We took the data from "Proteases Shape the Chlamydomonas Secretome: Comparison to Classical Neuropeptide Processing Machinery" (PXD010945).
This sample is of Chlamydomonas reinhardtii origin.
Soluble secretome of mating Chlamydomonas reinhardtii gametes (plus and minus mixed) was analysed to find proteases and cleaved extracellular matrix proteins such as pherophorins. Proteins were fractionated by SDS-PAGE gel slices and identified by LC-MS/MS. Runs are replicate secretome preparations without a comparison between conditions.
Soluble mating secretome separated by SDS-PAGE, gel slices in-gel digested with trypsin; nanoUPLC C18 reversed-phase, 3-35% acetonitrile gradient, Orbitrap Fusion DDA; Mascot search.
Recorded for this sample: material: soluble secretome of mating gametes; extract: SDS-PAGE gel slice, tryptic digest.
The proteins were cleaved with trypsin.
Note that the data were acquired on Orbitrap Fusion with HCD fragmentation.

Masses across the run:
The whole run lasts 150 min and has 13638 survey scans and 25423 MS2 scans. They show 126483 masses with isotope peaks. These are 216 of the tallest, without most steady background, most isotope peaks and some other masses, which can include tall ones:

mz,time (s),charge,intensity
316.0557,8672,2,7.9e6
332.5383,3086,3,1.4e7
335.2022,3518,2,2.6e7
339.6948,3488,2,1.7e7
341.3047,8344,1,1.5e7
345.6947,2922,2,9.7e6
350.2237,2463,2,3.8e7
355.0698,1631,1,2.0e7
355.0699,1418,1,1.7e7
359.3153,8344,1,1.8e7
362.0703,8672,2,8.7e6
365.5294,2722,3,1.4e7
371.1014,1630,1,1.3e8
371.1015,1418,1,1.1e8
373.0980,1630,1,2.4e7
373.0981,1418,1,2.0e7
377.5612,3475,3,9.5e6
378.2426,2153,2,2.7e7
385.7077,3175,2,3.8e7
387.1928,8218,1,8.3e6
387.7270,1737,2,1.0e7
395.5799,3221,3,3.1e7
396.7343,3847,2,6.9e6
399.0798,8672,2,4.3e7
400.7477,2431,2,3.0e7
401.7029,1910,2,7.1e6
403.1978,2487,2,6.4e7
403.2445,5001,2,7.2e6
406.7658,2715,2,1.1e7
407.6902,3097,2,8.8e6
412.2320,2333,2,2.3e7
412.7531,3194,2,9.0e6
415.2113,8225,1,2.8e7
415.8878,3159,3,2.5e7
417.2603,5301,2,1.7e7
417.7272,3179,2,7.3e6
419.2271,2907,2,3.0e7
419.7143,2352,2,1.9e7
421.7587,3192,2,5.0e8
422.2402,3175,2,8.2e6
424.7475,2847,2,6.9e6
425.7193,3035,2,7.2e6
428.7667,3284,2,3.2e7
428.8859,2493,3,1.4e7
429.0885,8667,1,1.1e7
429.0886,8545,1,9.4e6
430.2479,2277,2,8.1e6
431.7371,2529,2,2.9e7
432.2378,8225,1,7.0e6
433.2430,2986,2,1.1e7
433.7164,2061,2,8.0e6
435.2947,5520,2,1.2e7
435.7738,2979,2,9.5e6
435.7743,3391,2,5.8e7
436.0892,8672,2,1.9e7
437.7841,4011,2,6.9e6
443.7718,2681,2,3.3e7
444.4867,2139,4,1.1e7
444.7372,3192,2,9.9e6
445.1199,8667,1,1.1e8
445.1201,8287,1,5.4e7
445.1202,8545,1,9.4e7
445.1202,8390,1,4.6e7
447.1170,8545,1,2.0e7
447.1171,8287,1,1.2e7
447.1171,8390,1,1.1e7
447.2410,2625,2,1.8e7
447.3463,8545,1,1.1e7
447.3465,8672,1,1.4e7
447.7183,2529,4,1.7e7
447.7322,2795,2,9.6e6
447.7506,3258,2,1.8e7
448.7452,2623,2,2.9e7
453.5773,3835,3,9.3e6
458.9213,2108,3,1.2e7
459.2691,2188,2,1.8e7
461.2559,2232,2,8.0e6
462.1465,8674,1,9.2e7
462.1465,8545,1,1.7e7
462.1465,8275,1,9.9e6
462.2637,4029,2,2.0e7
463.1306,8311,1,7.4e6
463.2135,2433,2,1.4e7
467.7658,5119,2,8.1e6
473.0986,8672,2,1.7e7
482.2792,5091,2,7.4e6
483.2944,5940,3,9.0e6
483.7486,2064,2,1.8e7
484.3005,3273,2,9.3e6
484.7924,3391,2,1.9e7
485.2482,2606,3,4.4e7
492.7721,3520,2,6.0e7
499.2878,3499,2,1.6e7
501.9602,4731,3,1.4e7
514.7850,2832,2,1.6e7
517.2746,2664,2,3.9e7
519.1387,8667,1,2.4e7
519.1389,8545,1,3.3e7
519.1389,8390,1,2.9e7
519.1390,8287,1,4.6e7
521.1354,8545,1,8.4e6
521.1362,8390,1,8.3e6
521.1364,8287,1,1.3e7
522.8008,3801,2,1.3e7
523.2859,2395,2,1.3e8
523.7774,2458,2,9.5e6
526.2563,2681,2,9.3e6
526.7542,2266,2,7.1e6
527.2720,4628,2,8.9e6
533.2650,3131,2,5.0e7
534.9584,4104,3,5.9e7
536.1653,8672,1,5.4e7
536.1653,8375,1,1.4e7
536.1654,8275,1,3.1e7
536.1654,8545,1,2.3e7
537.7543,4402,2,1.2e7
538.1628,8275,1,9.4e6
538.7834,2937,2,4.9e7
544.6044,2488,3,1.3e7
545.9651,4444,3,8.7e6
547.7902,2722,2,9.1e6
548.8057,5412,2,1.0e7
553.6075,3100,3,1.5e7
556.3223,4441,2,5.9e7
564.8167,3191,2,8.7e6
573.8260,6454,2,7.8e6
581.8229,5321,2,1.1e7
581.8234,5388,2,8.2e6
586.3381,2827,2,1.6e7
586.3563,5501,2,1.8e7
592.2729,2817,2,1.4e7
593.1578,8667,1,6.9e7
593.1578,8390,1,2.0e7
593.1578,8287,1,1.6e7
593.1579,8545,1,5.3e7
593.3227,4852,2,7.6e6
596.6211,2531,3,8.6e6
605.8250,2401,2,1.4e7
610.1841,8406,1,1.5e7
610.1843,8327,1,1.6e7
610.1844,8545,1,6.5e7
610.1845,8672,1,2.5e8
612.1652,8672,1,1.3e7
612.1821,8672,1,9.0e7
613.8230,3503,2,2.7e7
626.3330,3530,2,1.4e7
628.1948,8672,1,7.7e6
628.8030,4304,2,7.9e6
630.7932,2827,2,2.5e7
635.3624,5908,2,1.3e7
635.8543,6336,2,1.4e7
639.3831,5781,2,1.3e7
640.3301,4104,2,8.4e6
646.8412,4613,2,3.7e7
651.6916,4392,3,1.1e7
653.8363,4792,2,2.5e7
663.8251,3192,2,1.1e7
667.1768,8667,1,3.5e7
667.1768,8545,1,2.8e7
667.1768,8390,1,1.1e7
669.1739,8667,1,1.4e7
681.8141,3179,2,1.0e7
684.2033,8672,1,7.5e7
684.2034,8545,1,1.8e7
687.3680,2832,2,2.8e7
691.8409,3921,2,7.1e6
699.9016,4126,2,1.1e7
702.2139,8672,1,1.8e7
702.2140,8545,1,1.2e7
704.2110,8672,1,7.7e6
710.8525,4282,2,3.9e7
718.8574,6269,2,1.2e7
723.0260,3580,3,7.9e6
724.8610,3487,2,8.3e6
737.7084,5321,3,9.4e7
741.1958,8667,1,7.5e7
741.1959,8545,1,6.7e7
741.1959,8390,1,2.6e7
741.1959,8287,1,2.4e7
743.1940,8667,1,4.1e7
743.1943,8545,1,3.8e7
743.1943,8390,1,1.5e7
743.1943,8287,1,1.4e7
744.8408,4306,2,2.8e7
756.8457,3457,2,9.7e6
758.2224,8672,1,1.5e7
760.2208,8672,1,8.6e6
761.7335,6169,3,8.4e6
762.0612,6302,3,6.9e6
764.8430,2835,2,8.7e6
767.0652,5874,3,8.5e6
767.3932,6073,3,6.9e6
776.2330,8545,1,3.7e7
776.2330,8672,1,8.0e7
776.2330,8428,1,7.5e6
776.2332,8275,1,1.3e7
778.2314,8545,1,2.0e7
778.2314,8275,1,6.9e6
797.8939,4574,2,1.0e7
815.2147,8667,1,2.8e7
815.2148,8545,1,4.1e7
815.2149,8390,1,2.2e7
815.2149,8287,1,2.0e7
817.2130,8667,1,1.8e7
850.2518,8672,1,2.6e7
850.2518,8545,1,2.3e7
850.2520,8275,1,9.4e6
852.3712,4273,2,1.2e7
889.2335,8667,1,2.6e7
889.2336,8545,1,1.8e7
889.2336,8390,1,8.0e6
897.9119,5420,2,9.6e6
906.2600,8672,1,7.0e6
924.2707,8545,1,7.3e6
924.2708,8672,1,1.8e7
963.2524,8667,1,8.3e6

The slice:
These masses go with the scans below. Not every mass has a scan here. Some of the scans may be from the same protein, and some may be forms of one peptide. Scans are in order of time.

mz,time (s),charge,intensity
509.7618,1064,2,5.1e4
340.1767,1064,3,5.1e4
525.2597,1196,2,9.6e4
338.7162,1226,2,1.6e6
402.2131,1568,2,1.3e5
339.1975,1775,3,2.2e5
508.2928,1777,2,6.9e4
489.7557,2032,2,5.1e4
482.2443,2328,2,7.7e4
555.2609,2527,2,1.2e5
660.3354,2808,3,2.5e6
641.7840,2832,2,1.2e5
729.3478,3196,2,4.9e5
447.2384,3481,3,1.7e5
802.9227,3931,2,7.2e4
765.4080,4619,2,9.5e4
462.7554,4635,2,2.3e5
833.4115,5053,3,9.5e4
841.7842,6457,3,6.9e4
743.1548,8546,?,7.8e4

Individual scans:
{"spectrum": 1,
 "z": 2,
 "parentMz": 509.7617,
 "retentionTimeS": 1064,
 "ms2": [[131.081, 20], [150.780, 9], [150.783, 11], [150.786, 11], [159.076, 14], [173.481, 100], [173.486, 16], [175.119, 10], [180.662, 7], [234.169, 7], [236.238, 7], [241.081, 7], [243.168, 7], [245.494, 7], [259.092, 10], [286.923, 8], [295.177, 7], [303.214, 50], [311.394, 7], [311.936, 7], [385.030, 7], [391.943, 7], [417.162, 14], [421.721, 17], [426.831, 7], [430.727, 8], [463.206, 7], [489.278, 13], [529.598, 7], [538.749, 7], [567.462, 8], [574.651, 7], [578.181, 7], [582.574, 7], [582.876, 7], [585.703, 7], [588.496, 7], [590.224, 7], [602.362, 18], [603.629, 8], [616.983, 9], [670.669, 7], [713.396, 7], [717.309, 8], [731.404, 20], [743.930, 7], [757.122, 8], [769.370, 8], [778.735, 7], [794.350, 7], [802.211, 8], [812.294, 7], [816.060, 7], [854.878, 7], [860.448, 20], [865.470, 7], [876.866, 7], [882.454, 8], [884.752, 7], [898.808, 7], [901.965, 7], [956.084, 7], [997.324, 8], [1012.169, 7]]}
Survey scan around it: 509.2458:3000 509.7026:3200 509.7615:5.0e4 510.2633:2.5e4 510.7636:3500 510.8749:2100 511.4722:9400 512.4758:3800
Candidate peptides:
1. SAEEIADKR 0.99
Explained peaks: y_1 (175.119), y_2 (303.214), y_4 (489.278), y_5 (602.362), y_6 (731.404), y_7 (860.448), y_7²⁺ (430.727), b_2 (159.076), b_4 (417.162), y_6-H2O (713.396), y_7-H2O²⁺ (421.721), a_2 (131.081)

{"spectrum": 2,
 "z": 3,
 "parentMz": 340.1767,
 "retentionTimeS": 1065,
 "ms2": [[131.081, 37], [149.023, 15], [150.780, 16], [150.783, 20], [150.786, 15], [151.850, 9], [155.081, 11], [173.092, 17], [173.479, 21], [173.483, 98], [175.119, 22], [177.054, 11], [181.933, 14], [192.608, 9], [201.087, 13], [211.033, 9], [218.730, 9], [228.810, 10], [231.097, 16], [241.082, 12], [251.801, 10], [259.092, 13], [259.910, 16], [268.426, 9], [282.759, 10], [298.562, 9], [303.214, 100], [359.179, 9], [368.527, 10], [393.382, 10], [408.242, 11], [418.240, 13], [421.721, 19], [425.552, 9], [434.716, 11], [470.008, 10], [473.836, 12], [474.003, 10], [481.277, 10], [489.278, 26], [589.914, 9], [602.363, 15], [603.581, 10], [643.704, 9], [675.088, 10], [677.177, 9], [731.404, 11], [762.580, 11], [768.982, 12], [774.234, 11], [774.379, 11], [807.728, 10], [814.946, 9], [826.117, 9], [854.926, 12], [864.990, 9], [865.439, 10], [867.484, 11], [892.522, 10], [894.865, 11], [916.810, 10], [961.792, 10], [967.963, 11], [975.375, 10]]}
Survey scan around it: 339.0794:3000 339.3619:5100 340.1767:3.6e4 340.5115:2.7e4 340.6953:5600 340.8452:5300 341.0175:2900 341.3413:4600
The same neutral mass as scan 1, at another charge and at about the same time. Shared peaks include scan 1's y_1, y_2, y_4, y_5 and y_6.
Candidate peptides:
1. SAEEIADKR 0.99
Explained peaks: y_1 (175.119), y_2 (303.214), y_3 (418.240), y_4 (489.278), y_5 (602.363), y_6 (731.404), y_7-H2O²⁺ (421.721), a_2 (131.081)

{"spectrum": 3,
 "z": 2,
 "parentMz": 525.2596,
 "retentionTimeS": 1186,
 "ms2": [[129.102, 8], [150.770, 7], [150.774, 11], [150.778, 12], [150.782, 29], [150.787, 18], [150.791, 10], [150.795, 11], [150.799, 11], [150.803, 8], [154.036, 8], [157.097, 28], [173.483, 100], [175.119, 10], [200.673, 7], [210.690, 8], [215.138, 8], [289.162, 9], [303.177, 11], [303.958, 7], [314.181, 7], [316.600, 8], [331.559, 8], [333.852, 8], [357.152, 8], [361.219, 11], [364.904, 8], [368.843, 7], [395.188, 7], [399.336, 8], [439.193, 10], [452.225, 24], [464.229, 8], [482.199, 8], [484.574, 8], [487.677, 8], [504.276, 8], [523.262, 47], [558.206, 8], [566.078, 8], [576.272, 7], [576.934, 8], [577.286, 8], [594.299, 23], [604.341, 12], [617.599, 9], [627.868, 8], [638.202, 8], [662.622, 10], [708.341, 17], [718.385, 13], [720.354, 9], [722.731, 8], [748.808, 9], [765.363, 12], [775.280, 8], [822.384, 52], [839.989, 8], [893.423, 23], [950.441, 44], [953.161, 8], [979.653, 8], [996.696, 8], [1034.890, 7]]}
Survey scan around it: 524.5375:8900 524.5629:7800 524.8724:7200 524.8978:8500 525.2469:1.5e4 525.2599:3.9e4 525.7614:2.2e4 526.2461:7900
Candidate peptides:
1. VGAGGNAAYGGR 0.99
Explained peaks: y_1 (175.119), y_3 (289.162), y_4 (452.225), y_5 (523.262), y_6 (594.299), y_7 (708.341), y_8 (765.363), y_9 (822.384), y_10 (893.423), y_11 (950.441), b_2 (157.097), b_6-NH3 (439.193), a_2 (129.102)

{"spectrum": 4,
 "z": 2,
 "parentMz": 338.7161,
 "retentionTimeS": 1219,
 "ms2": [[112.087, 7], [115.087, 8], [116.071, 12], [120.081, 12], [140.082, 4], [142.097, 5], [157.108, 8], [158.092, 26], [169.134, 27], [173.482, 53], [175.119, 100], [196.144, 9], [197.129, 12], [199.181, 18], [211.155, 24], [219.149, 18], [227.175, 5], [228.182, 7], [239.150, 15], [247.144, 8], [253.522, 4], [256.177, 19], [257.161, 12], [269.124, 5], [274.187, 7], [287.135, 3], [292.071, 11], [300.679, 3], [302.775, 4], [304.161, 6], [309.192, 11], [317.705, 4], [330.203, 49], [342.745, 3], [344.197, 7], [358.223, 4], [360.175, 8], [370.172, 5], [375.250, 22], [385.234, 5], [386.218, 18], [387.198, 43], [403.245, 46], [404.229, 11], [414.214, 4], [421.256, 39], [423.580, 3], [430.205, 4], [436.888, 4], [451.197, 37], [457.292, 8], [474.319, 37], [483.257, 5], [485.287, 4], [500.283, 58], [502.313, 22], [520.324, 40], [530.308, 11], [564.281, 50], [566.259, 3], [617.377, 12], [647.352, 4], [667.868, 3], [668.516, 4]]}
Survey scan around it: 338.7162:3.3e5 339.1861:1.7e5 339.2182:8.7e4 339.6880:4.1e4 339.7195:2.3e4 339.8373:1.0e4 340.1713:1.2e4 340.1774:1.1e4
Candidate peptides: unassigned

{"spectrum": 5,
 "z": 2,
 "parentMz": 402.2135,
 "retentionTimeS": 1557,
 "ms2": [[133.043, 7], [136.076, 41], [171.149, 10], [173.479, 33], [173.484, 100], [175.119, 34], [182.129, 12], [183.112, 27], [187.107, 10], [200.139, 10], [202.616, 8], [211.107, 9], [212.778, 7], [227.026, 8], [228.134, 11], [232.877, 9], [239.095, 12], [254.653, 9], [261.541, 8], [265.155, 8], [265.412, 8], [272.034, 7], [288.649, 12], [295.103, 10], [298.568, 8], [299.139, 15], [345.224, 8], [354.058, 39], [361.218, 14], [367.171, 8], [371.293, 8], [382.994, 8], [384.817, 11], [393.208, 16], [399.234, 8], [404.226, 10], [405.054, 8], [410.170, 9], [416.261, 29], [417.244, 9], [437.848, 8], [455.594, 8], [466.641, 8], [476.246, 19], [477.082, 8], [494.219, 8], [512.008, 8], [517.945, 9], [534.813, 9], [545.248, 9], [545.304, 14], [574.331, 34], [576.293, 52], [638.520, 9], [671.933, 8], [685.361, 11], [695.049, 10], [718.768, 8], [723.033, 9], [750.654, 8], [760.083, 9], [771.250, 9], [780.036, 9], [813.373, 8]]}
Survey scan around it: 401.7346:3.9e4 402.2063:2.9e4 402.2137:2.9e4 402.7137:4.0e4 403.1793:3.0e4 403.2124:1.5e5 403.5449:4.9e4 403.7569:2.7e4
Candidate peptides:
1. QVC[Carbamidomethyl]AGLR 0.90
Explained peaks: y_1 (175.119), y_3 (345.224), y_4 (416.261), y_5 (576.293), y_5²⁺ (288.649), b_2 (228.134), y_4-NH3 (399.234), b_2-NH3 (211.107), a_2 (200.139), precursor-H2O²⁺ (393.208), immonium C(cam) (133.043)

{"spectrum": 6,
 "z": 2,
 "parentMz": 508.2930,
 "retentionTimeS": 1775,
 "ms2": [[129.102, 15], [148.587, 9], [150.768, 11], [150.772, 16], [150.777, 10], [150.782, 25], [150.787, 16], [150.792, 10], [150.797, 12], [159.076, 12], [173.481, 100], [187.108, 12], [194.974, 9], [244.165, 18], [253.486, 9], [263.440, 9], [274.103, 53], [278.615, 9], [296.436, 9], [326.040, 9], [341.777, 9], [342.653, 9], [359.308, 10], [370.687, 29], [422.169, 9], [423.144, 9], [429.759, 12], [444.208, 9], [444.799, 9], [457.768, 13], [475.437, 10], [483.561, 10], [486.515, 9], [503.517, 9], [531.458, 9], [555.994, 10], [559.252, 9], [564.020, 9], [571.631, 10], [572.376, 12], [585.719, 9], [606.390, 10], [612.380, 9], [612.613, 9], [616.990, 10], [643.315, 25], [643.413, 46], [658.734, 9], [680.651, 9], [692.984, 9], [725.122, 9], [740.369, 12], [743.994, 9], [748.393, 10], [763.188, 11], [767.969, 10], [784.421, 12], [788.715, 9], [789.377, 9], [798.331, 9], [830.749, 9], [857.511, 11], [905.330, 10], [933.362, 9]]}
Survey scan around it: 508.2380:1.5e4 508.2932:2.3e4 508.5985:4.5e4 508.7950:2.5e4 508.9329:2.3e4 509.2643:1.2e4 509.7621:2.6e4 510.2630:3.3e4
Candidate peptides:
1. TGDVASLKPK 0.99
Explained peaks: y_2 (244.165), y_5 (572.376), y_6 (643.413), y_8 (857.511), y_9²⁺ (457.768), b_2 (159.076), b_3 (274.103), b_5 (444.208), y_1-H2O (129.102)

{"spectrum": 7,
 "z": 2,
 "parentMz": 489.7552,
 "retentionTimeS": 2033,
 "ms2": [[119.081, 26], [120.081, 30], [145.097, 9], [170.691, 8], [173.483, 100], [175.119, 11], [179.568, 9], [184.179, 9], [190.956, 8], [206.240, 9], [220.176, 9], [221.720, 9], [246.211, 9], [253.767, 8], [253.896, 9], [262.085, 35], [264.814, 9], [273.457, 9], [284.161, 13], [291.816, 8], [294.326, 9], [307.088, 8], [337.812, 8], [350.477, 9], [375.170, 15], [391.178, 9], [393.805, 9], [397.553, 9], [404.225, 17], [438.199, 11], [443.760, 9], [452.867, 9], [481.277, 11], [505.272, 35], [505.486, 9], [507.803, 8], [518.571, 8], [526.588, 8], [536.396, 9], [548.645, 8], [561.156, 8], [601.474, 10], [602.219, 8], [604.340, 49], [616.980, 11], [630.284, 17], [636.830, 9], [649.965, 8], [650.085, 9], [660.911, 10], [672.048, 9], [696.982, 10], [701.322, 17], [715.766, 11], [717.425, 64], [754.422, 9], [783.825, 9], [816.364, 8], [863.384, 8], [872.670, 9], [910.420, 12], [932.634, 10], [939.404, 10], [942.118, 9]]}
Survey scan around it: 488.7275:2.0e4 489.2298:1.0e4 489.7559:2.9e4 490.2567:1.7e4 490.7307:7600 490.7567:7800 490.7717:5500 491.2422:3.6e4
Candidate peptides:
1. TC[Carbamidomethyl]LVTGATR 0.99
Explained peaks: y_1 (175.119), y_4 (404.225), y_5 (505.272), y_6 (604.340), y_7 (717.425), b_2 (262.085), b_3 (375.170)

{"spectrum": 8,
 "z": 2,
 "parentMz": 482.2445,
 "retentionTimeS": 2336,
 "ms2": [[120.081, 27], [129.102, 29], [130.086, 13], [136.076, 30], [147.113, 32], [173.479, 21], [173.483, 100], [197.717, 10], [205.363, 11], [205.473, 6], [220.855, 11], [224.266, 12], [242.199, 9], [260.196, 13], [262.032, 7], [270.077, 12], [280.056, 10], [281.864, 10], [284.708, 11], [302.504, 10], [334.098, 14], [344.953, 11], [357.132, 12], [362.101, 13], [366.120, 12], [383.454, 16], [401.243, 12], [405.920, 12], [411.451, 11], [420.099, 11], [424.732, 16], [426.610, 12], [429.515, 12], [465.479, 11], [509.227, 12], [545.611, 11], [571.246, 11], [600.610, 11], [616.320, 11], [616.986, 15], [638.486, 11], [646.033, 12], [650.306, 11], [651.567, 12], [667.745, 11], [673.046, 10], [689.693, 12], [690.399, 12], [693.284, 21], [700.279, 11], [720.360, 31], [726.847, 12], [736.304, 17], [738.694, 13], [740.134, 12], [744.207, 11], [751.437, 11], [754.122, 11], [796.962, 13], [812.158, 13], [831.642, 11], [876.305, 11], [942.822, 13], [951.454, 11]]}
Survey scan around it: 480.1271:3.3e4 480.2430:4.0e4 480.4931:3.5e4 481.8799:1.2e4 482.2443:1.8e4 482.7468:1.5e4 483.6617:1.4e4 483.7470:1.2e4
Candidate peptides:
1. KVMEDVDK 0.30
Explained peaks: y_1 (147.113), y_6 (736.304), y_1-H2O (129.102), y_1-NH3 (130.086)

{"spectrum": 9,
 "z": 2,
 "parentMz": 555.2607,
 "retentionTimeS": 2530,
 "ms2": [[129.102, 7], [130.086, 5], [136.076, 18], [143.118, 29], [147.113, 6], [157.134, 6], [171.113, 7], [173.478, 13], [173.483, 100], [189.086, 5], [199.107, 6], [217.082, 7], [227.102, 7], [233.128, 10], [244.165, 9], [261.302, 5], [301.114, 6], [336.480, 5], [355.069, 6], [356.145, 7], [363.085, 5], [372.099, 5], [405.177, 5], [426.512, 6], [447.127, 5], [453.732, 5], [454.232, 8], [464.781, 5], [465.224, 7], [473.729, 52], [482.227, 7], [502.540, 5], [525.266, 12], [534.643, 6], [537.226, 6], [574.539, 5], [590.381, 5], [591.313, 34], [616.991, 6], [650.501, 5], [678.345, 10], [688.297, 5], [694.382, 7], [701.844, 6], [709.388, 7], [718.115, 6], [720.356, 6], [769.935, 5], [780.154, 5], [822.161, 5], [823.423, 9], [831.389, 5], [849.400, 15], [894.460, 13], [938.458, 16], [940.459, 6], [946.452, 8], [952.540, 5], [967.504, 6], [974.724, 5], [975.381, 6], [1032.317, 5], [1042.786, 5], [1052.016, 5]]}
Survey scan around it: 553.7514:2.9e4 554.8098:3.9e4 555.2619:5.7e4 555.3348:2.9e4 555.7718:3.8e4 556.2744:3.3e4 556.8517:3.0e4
Candidate peptides:
1. YPEEPPSYK 0.99
Explained peaks: y_1 (147.113), y_5 (591.313), y_6 (720.356), y_7 (849.400), y_8 (946.452), y_8²⁺ (473.729), y_1-H2O (129.102), y_1-NH3 (130.086), y_7-H2O (831.389), a_2 (233.128), int(PEE) (356.145), immonium Y (136.076)

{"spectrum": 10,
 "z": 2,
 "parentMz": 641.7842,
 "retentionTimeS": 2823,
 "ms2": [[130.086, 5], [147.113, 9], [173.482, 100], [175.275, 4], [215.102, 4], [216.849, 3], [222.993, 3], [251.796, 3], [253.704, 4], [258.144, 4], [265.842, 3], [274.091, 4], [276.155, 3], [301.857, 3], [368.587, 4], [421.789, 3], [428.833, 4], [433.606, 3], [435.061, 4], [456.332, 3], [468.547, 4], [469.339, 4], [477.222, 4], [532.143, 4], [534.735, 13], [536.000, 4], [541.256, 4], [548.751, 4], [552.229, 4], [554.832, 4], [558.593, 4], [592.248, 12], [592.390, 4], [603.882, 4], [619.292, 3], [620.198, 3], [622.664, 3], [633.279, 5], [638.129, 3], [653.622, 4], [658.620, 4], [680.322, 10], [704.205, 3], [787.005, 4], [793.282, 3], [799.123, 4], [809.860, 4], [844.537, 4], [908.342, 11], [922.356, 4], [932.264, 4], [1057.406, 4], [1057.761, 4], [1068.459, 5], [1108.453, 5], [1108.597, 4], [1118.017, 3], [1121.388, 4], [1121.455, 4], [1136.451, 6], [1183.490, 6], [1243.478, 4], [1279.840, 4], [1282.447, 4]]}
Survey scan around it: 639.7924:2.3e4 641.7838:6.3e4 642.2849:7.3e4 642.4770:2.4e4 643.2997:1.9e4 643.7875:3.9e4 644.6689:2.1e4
Candidate peptides: none found

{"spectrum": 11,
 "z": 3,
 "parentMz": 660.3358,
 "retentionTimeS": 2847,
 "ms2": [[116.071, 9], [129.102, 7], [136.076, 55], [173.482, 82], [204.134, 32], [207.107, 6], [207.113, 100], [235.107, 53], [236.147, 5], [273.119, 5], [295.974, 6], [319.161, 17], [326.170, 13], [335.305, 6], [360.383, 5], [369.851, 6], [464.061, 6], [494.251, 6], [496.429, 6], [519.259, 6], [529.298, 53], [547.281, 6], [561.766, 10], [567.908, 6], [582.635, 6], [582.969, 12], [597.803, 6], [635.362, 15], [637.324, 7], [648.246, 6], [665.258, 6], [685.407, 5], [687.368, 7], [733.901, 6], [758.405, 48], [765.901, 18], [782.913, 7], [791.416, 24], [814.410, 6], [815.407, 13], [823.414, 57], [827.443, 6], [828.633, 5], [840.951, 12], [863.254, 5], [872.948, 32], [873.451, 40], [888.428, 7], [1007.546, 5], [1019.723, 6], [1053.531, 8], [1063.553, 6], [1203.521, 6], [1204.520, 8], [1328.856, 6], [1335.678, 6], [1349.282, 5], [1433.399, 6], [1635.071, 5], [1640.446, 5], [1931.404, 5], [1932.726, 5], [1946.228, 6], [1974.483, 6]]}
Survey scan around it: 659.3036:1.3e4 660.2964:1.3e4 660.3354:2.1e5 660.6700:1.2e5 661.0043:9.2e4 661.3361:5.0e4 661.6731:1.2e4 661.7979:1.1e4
Candidate peptides: no reliable match

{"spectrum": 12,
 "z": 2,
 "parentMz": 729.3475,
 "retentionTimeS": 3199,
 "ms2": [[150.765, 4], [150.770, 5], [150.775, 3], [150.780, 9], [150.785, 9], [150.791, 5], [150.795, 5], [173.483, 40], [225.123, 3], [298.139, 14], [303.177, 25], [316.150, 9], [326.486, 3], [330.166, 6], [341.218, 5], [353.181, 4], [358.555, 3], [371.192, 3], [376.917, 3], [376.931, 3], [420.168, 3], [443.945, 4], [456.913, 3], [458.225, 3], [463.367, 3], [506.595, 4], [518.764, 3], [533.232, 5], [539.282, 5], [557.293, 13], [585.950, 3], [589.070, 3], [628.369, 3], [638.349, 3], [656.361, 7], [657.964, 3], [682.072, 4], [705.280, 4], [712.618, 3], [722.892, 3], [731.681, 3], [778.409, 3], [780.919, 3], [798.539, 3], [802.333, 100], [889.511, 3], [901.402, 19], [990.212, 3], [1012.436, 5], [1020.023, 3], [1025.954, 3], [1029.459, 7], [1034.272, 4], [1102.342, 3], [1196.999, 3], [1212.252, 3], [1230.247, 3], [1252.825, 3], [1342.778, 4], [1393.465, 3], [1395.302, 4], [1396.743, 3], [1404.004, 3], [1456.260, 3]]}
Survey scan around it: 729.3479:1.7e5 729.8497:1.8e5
Candidate peptides:
1. VSELQVPGDDDQR 0.99
Explained peaks: y_2 (303.177), y_4 (533.232), y_6 (705.280), y_7 (802.333), y_8 (901.402), y_9 (1029.459), b_3 (316.150), b_5 (557.293), b_6 (656.361), y_9-NH3 (1012.436), b_3-H2O (298.139), b_5-H2O (539.282), b_6-H2O (638.349), a_6 (628.369), int(SEL) (330.166), int(LQV) (341.218), int(ELQ-H2O) (353.181), int(ELQ) (371.192), int(SELQ) (458.225)

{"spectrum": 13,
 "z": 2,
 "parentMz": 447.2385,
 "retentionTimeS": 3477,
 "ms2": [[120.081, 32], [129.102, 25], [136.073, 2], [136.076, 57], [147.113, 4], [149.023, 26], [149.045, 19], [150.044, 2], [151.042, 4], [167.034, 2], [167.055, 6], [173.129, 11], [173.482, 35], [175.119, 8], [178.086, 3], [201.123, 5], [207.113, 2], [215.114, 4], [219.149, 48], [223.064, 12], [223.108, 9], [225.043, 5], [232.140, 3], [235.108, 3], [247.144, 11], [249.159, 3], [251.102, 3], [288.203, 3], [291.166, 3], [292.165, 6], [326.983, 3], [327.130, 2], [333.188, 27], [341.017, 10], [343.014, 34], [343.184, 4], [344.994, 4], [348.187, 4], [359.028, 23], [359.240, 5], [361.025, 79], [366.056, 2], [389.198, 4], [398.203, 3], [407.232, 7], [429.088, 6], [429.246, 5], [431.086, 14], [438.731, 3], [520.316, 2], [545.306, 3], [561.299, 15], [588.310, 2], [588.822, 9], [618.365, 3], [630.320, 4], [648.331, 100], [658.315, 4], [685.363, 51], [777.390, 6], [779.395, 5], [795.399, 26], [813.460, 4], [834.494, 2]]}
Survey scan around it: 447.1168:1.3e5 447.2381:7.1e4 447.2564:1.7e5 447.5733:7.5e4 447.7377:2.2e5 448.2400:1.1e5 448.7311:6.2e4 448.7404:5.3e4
Candidate peptides: unassigned

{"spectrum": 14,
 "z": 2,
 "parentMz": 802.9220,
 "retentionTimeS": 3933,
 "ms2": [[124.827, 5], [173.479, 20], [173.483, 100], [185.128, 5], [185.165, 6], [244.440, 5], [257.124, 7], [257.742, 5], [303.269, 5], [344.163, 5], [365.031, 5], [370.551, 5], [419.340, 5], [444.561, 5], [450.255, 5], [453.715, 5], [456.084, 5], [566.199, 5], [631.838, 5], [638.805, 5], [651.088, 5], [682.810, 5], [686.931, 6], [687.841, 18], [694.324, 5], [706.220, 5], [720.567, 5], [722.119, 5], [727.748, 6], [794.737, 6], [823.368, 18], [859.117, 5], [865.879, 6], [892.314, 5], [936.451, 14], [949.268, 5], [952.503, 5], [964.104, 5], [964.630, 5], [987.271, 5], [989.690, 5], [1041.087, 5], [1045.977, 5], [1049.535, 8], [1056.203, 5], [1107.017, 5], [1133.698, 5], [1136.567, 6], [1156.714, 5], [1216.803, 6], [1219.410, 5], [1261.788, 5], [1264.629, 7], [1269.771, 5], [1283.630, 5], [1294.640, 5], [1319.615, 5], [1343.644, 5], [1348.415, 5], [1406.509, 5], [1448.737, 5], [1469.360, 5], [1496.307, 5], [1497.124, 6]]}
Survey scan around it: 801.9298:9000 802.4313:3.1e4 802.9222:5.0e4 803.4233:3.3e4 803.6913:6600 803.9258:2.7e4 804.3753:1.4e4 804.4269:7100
Candidate peptides:
1. VLQQSLLEEDTTTK 0.99
Explained peaks: y_4 (450.255), y_6 (694.324), y_7 (823.368), y_8 (936.451), y_9 (1049.535), y_10 (1136.567), y_11 (1264.629), y_12-H2O²⁺ (687.841), a_2 (185.165)

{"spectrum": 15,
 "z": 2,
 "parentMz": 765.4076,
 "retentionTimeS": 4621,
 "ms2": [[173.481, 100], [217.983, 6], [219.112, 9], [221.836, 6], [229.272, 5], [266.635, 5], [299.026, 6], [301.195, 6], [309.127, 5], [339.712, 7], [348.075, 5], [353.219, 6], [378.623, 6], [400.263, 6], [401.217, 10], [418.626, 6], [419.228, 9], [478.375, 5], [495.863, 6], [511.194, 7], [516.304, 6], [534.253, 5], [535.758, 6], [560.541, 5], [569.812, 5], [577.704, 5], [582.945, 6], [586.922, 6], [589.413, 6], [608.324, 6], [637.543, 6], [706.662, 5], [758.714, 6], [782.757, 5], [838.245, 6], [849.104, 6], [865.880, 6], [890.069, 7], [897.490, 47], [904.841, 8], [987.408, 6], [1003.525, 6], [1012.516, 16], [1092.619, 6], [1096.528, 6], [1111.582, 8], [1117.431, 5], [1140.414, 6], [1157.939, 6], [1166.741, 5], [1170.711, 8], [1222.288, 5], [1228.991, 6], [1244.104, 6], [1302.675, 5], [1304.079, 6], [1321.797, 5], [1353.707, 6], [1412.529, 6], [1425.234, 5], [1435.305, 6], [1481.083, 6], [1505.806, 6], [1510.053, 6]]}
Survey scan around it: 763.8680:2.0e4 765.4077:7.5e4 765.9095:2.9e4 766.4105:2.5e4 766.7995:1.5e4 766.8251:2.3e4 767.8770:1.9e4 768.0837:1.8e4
Candidate peptides:
1. FAVTVDPGNAALAQR 0.90
Explained peaks: y_9 (897.490), y_10 (1012.516), y_11 (1111.582), b_2 (219.112), b_4 (419.228), b_4-H2O (401.217)

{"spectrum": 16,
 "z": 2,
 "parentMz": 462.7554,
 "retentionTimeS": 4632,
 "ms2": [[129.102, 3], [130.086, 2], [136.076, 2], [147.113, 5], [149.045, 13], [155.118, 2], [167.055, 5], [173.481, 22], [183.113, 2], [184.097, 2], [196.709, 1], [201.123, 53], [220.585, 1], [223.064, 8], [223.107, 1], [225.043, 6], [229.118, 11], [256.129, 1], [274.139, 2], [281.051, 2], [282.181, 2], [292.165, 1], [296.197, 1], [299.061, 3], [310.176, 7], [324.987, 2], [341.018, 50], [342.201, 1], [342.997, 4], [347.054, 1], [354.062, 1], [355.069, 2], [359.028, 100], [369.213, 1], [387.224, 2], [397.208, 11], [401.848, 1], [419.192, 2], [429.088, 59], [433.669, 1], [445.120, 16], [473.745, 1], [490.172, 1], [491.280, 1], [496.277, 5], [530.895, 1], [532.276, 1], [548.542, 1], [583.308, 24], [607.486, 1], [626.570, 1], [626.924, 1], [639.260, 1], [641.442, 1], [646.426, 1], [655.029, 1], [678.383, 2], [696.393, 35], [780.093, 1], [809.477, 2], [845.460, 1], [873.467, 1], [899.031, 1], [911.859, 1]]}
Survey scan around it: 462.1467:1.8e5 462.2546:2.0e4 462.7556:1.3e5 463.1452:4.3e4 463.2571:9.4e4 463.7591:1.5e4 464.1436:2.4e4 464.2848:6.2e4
Candidate peptides:
1. DLLTATYK 0.99
Explained peaks: y_1 (147.113), y_2 (310.176), y_5 (583.308), y_6 (696.393), y_7 (809.477), b_2 (229.118), b_3 (342.201), y_1-H2O (129.102), y_1-NH3 (130.086), y_2-H2O (292.165), y_6-H2O (678.383), b_5-H2O (496.277), a_2 (201.123), int(TAT-H2O) (256.129), int(TAT) (274.139), int(LTAT) (387.224), immonium Y (136.076)

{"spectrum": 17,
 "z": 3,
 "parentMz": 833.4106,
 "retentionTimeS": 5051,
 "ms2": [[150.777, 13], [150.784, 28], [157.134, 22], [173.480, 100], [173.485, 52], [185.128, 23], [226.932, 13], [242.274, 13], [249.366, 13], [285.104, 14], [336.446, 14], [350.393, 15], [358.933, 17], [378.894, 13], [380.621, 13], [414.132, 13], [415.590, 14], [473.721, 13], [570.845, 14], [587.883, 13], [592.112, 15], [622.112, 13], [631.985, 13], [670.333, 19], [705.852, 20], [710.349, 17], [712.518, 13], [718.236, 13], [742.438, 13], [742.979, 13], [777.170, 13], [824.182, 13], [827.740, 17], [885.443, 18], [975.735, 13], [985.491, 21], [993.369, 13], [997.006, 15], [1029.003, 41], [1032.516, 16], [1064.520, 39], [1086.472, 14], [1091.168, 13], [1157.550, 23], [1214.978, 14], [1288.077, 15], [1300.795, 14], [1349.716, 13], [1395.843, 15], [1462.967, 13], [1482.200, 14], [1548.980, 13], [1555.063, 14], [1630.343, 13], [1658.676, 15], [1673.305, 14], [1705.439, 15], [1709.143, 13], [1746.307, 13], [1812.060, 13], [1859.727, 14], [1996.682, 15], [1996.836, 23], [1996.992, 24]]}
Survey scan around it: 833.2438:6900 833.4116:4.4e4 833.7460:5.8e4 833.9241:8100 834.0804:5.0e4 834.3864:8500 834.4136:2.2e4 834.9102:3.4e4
Candidate peptides:
1. LAGEASEAM[Oxidation]VLAAEHDNDGTLLVR 0.90
Explained peaks: y_12²⁺ (670.333), y_13²⁺ (705.852), y_16²⁺ (885.443), y_18²⁺ (985.491), y_19²⁺ (1029.003), y_20²⁺ (1064.520), y_22²⁺ (1157.550), b_2 (185.128), y_19-CH4SO²⁺ (997.006), y_20-CH4SO²⁺ (1032.516), a_2 (157.134), precursor-NH3³⁺ (827.740)

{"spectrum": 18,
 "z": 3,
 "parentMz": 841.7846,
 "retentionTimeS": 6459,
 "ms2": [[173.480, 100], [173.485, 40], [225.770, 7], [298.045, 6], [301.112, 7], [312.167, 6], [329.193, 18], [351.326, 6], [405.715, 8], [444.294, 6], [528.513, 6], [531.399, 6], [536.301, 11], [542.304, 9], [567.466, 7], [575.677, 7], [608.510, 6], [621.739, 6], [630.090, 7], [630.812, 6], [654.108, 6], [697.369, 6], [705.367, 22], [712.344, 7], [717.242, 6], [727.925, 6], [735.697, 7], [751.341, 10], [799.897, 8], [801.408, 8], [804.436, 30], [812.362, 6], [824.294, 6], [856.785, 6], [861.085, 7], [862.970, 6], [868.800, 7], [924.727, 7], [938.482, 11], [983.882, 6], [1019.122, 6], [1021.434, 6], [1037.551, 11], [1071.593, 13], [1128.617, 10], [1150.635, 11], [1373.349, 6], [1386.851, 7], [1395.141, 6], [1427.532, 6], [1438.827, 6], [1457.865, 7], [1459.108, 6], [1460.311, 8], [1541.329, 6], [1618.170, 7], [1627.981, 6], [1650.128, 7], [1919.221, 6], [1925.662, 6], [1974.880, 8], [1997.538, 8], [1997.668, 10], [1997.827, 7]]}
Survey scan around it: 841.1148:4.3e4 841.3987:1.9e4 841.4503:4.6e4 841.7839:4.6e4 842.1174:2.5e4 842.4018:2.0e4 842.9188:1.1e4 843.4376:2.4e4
Candidate peptides: no reliable match
Part of the spectrum fits: AGLLNHFNAVLNEGPAVVYNVPGR [z=3] - y_3 (329.193), y_5 (542.304), y_6 (705.367), y_7 (804.436), b_9 (938.482), b_10 (1037.551), y_10 (1071.593), y_11 (1128.617), b_11 (1150.635)

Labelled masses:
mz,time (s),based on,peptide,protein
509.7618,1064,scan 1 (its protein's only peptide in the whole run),SAEEIADKR,N-carbamyl-L-amino acid amidohydrolase (A0A2K3DNP5) (rests on one peptide)
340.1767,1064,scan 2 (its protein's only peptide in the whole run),SAEEIADKR,N-carbamyl-L-amino acid amidohydrolase (A0A2K3DNP5) (rests on one peptide)
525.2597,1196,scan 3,VGAGGNAAYGGR,tRNA-binding domain-containing protein (A0A2K3DJL0)
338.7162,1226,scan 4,unknown,-
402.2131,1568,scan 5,QVC[Carbamidomethyl]AGLR,tRNA-binding domain-containing protein (A0A2K3DJL0)
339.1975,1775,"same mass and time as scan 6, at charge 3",TGDVASLKPK,Pherophorin domain-containing protein (A0A2K3DT03)
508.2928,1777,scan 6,TGDVASLKPK,Pherophorin domain-containing protein (A0A2K3DT03)
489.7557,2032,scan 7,TC[Carbamidomethyl]LVTGATR,Ketoreductase domain-containing protein (A8IS20)
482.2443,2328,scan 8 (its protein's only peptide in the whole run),KVMEDVDK (only a guess),"Cullin family profile domain-containing protein (A0A2K3CR94), if the peptide is right (rests on one peptide)"
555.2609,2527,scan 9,YPEEPPSYK,RWD domain-containing protein (A0A2K3DZN2)
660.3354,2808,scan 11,unknown,-
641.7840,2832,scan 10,unknown,-
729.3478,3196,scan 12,VSELQVPGDDDQR,Bifunctional lysine-specific demethylase and histidyl-hydroxylase (A0A2K3DLP9)
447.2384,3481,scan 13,unknown,-
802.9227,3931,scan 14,VLQQSLLEEDTTTK,Lon N-terminal domain-containing protein (A0A2K3E436)
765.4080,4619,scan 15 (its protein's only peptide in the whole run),FAVTVDPGNAALAQR,Metallo-beta-lactamase domain-containing protein (A0A2K3D5Q4) (rests on one peptide)
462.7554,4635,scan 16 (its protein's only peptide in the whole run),DLLTATYK,Uncharacterized protein (A0A2K3E1K3) (rests on one peptide)
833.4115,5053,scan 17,LAGEASEAM[Oxidation]VLAAEHDNDGTLLVR,tRNA-binding domain-containing protein (A0A2K3DJL0)
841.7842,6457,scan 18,unknown,-
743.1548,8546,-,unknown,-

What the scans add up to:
- Scans 3, 5 and 17: 3 peptides of tRNA-binding domain-containing protein (CHLRE_07g326950v5, A0A2K3DJL0). These scans cover residues 122-128, 152-175 and 218-229 of its 251 residues.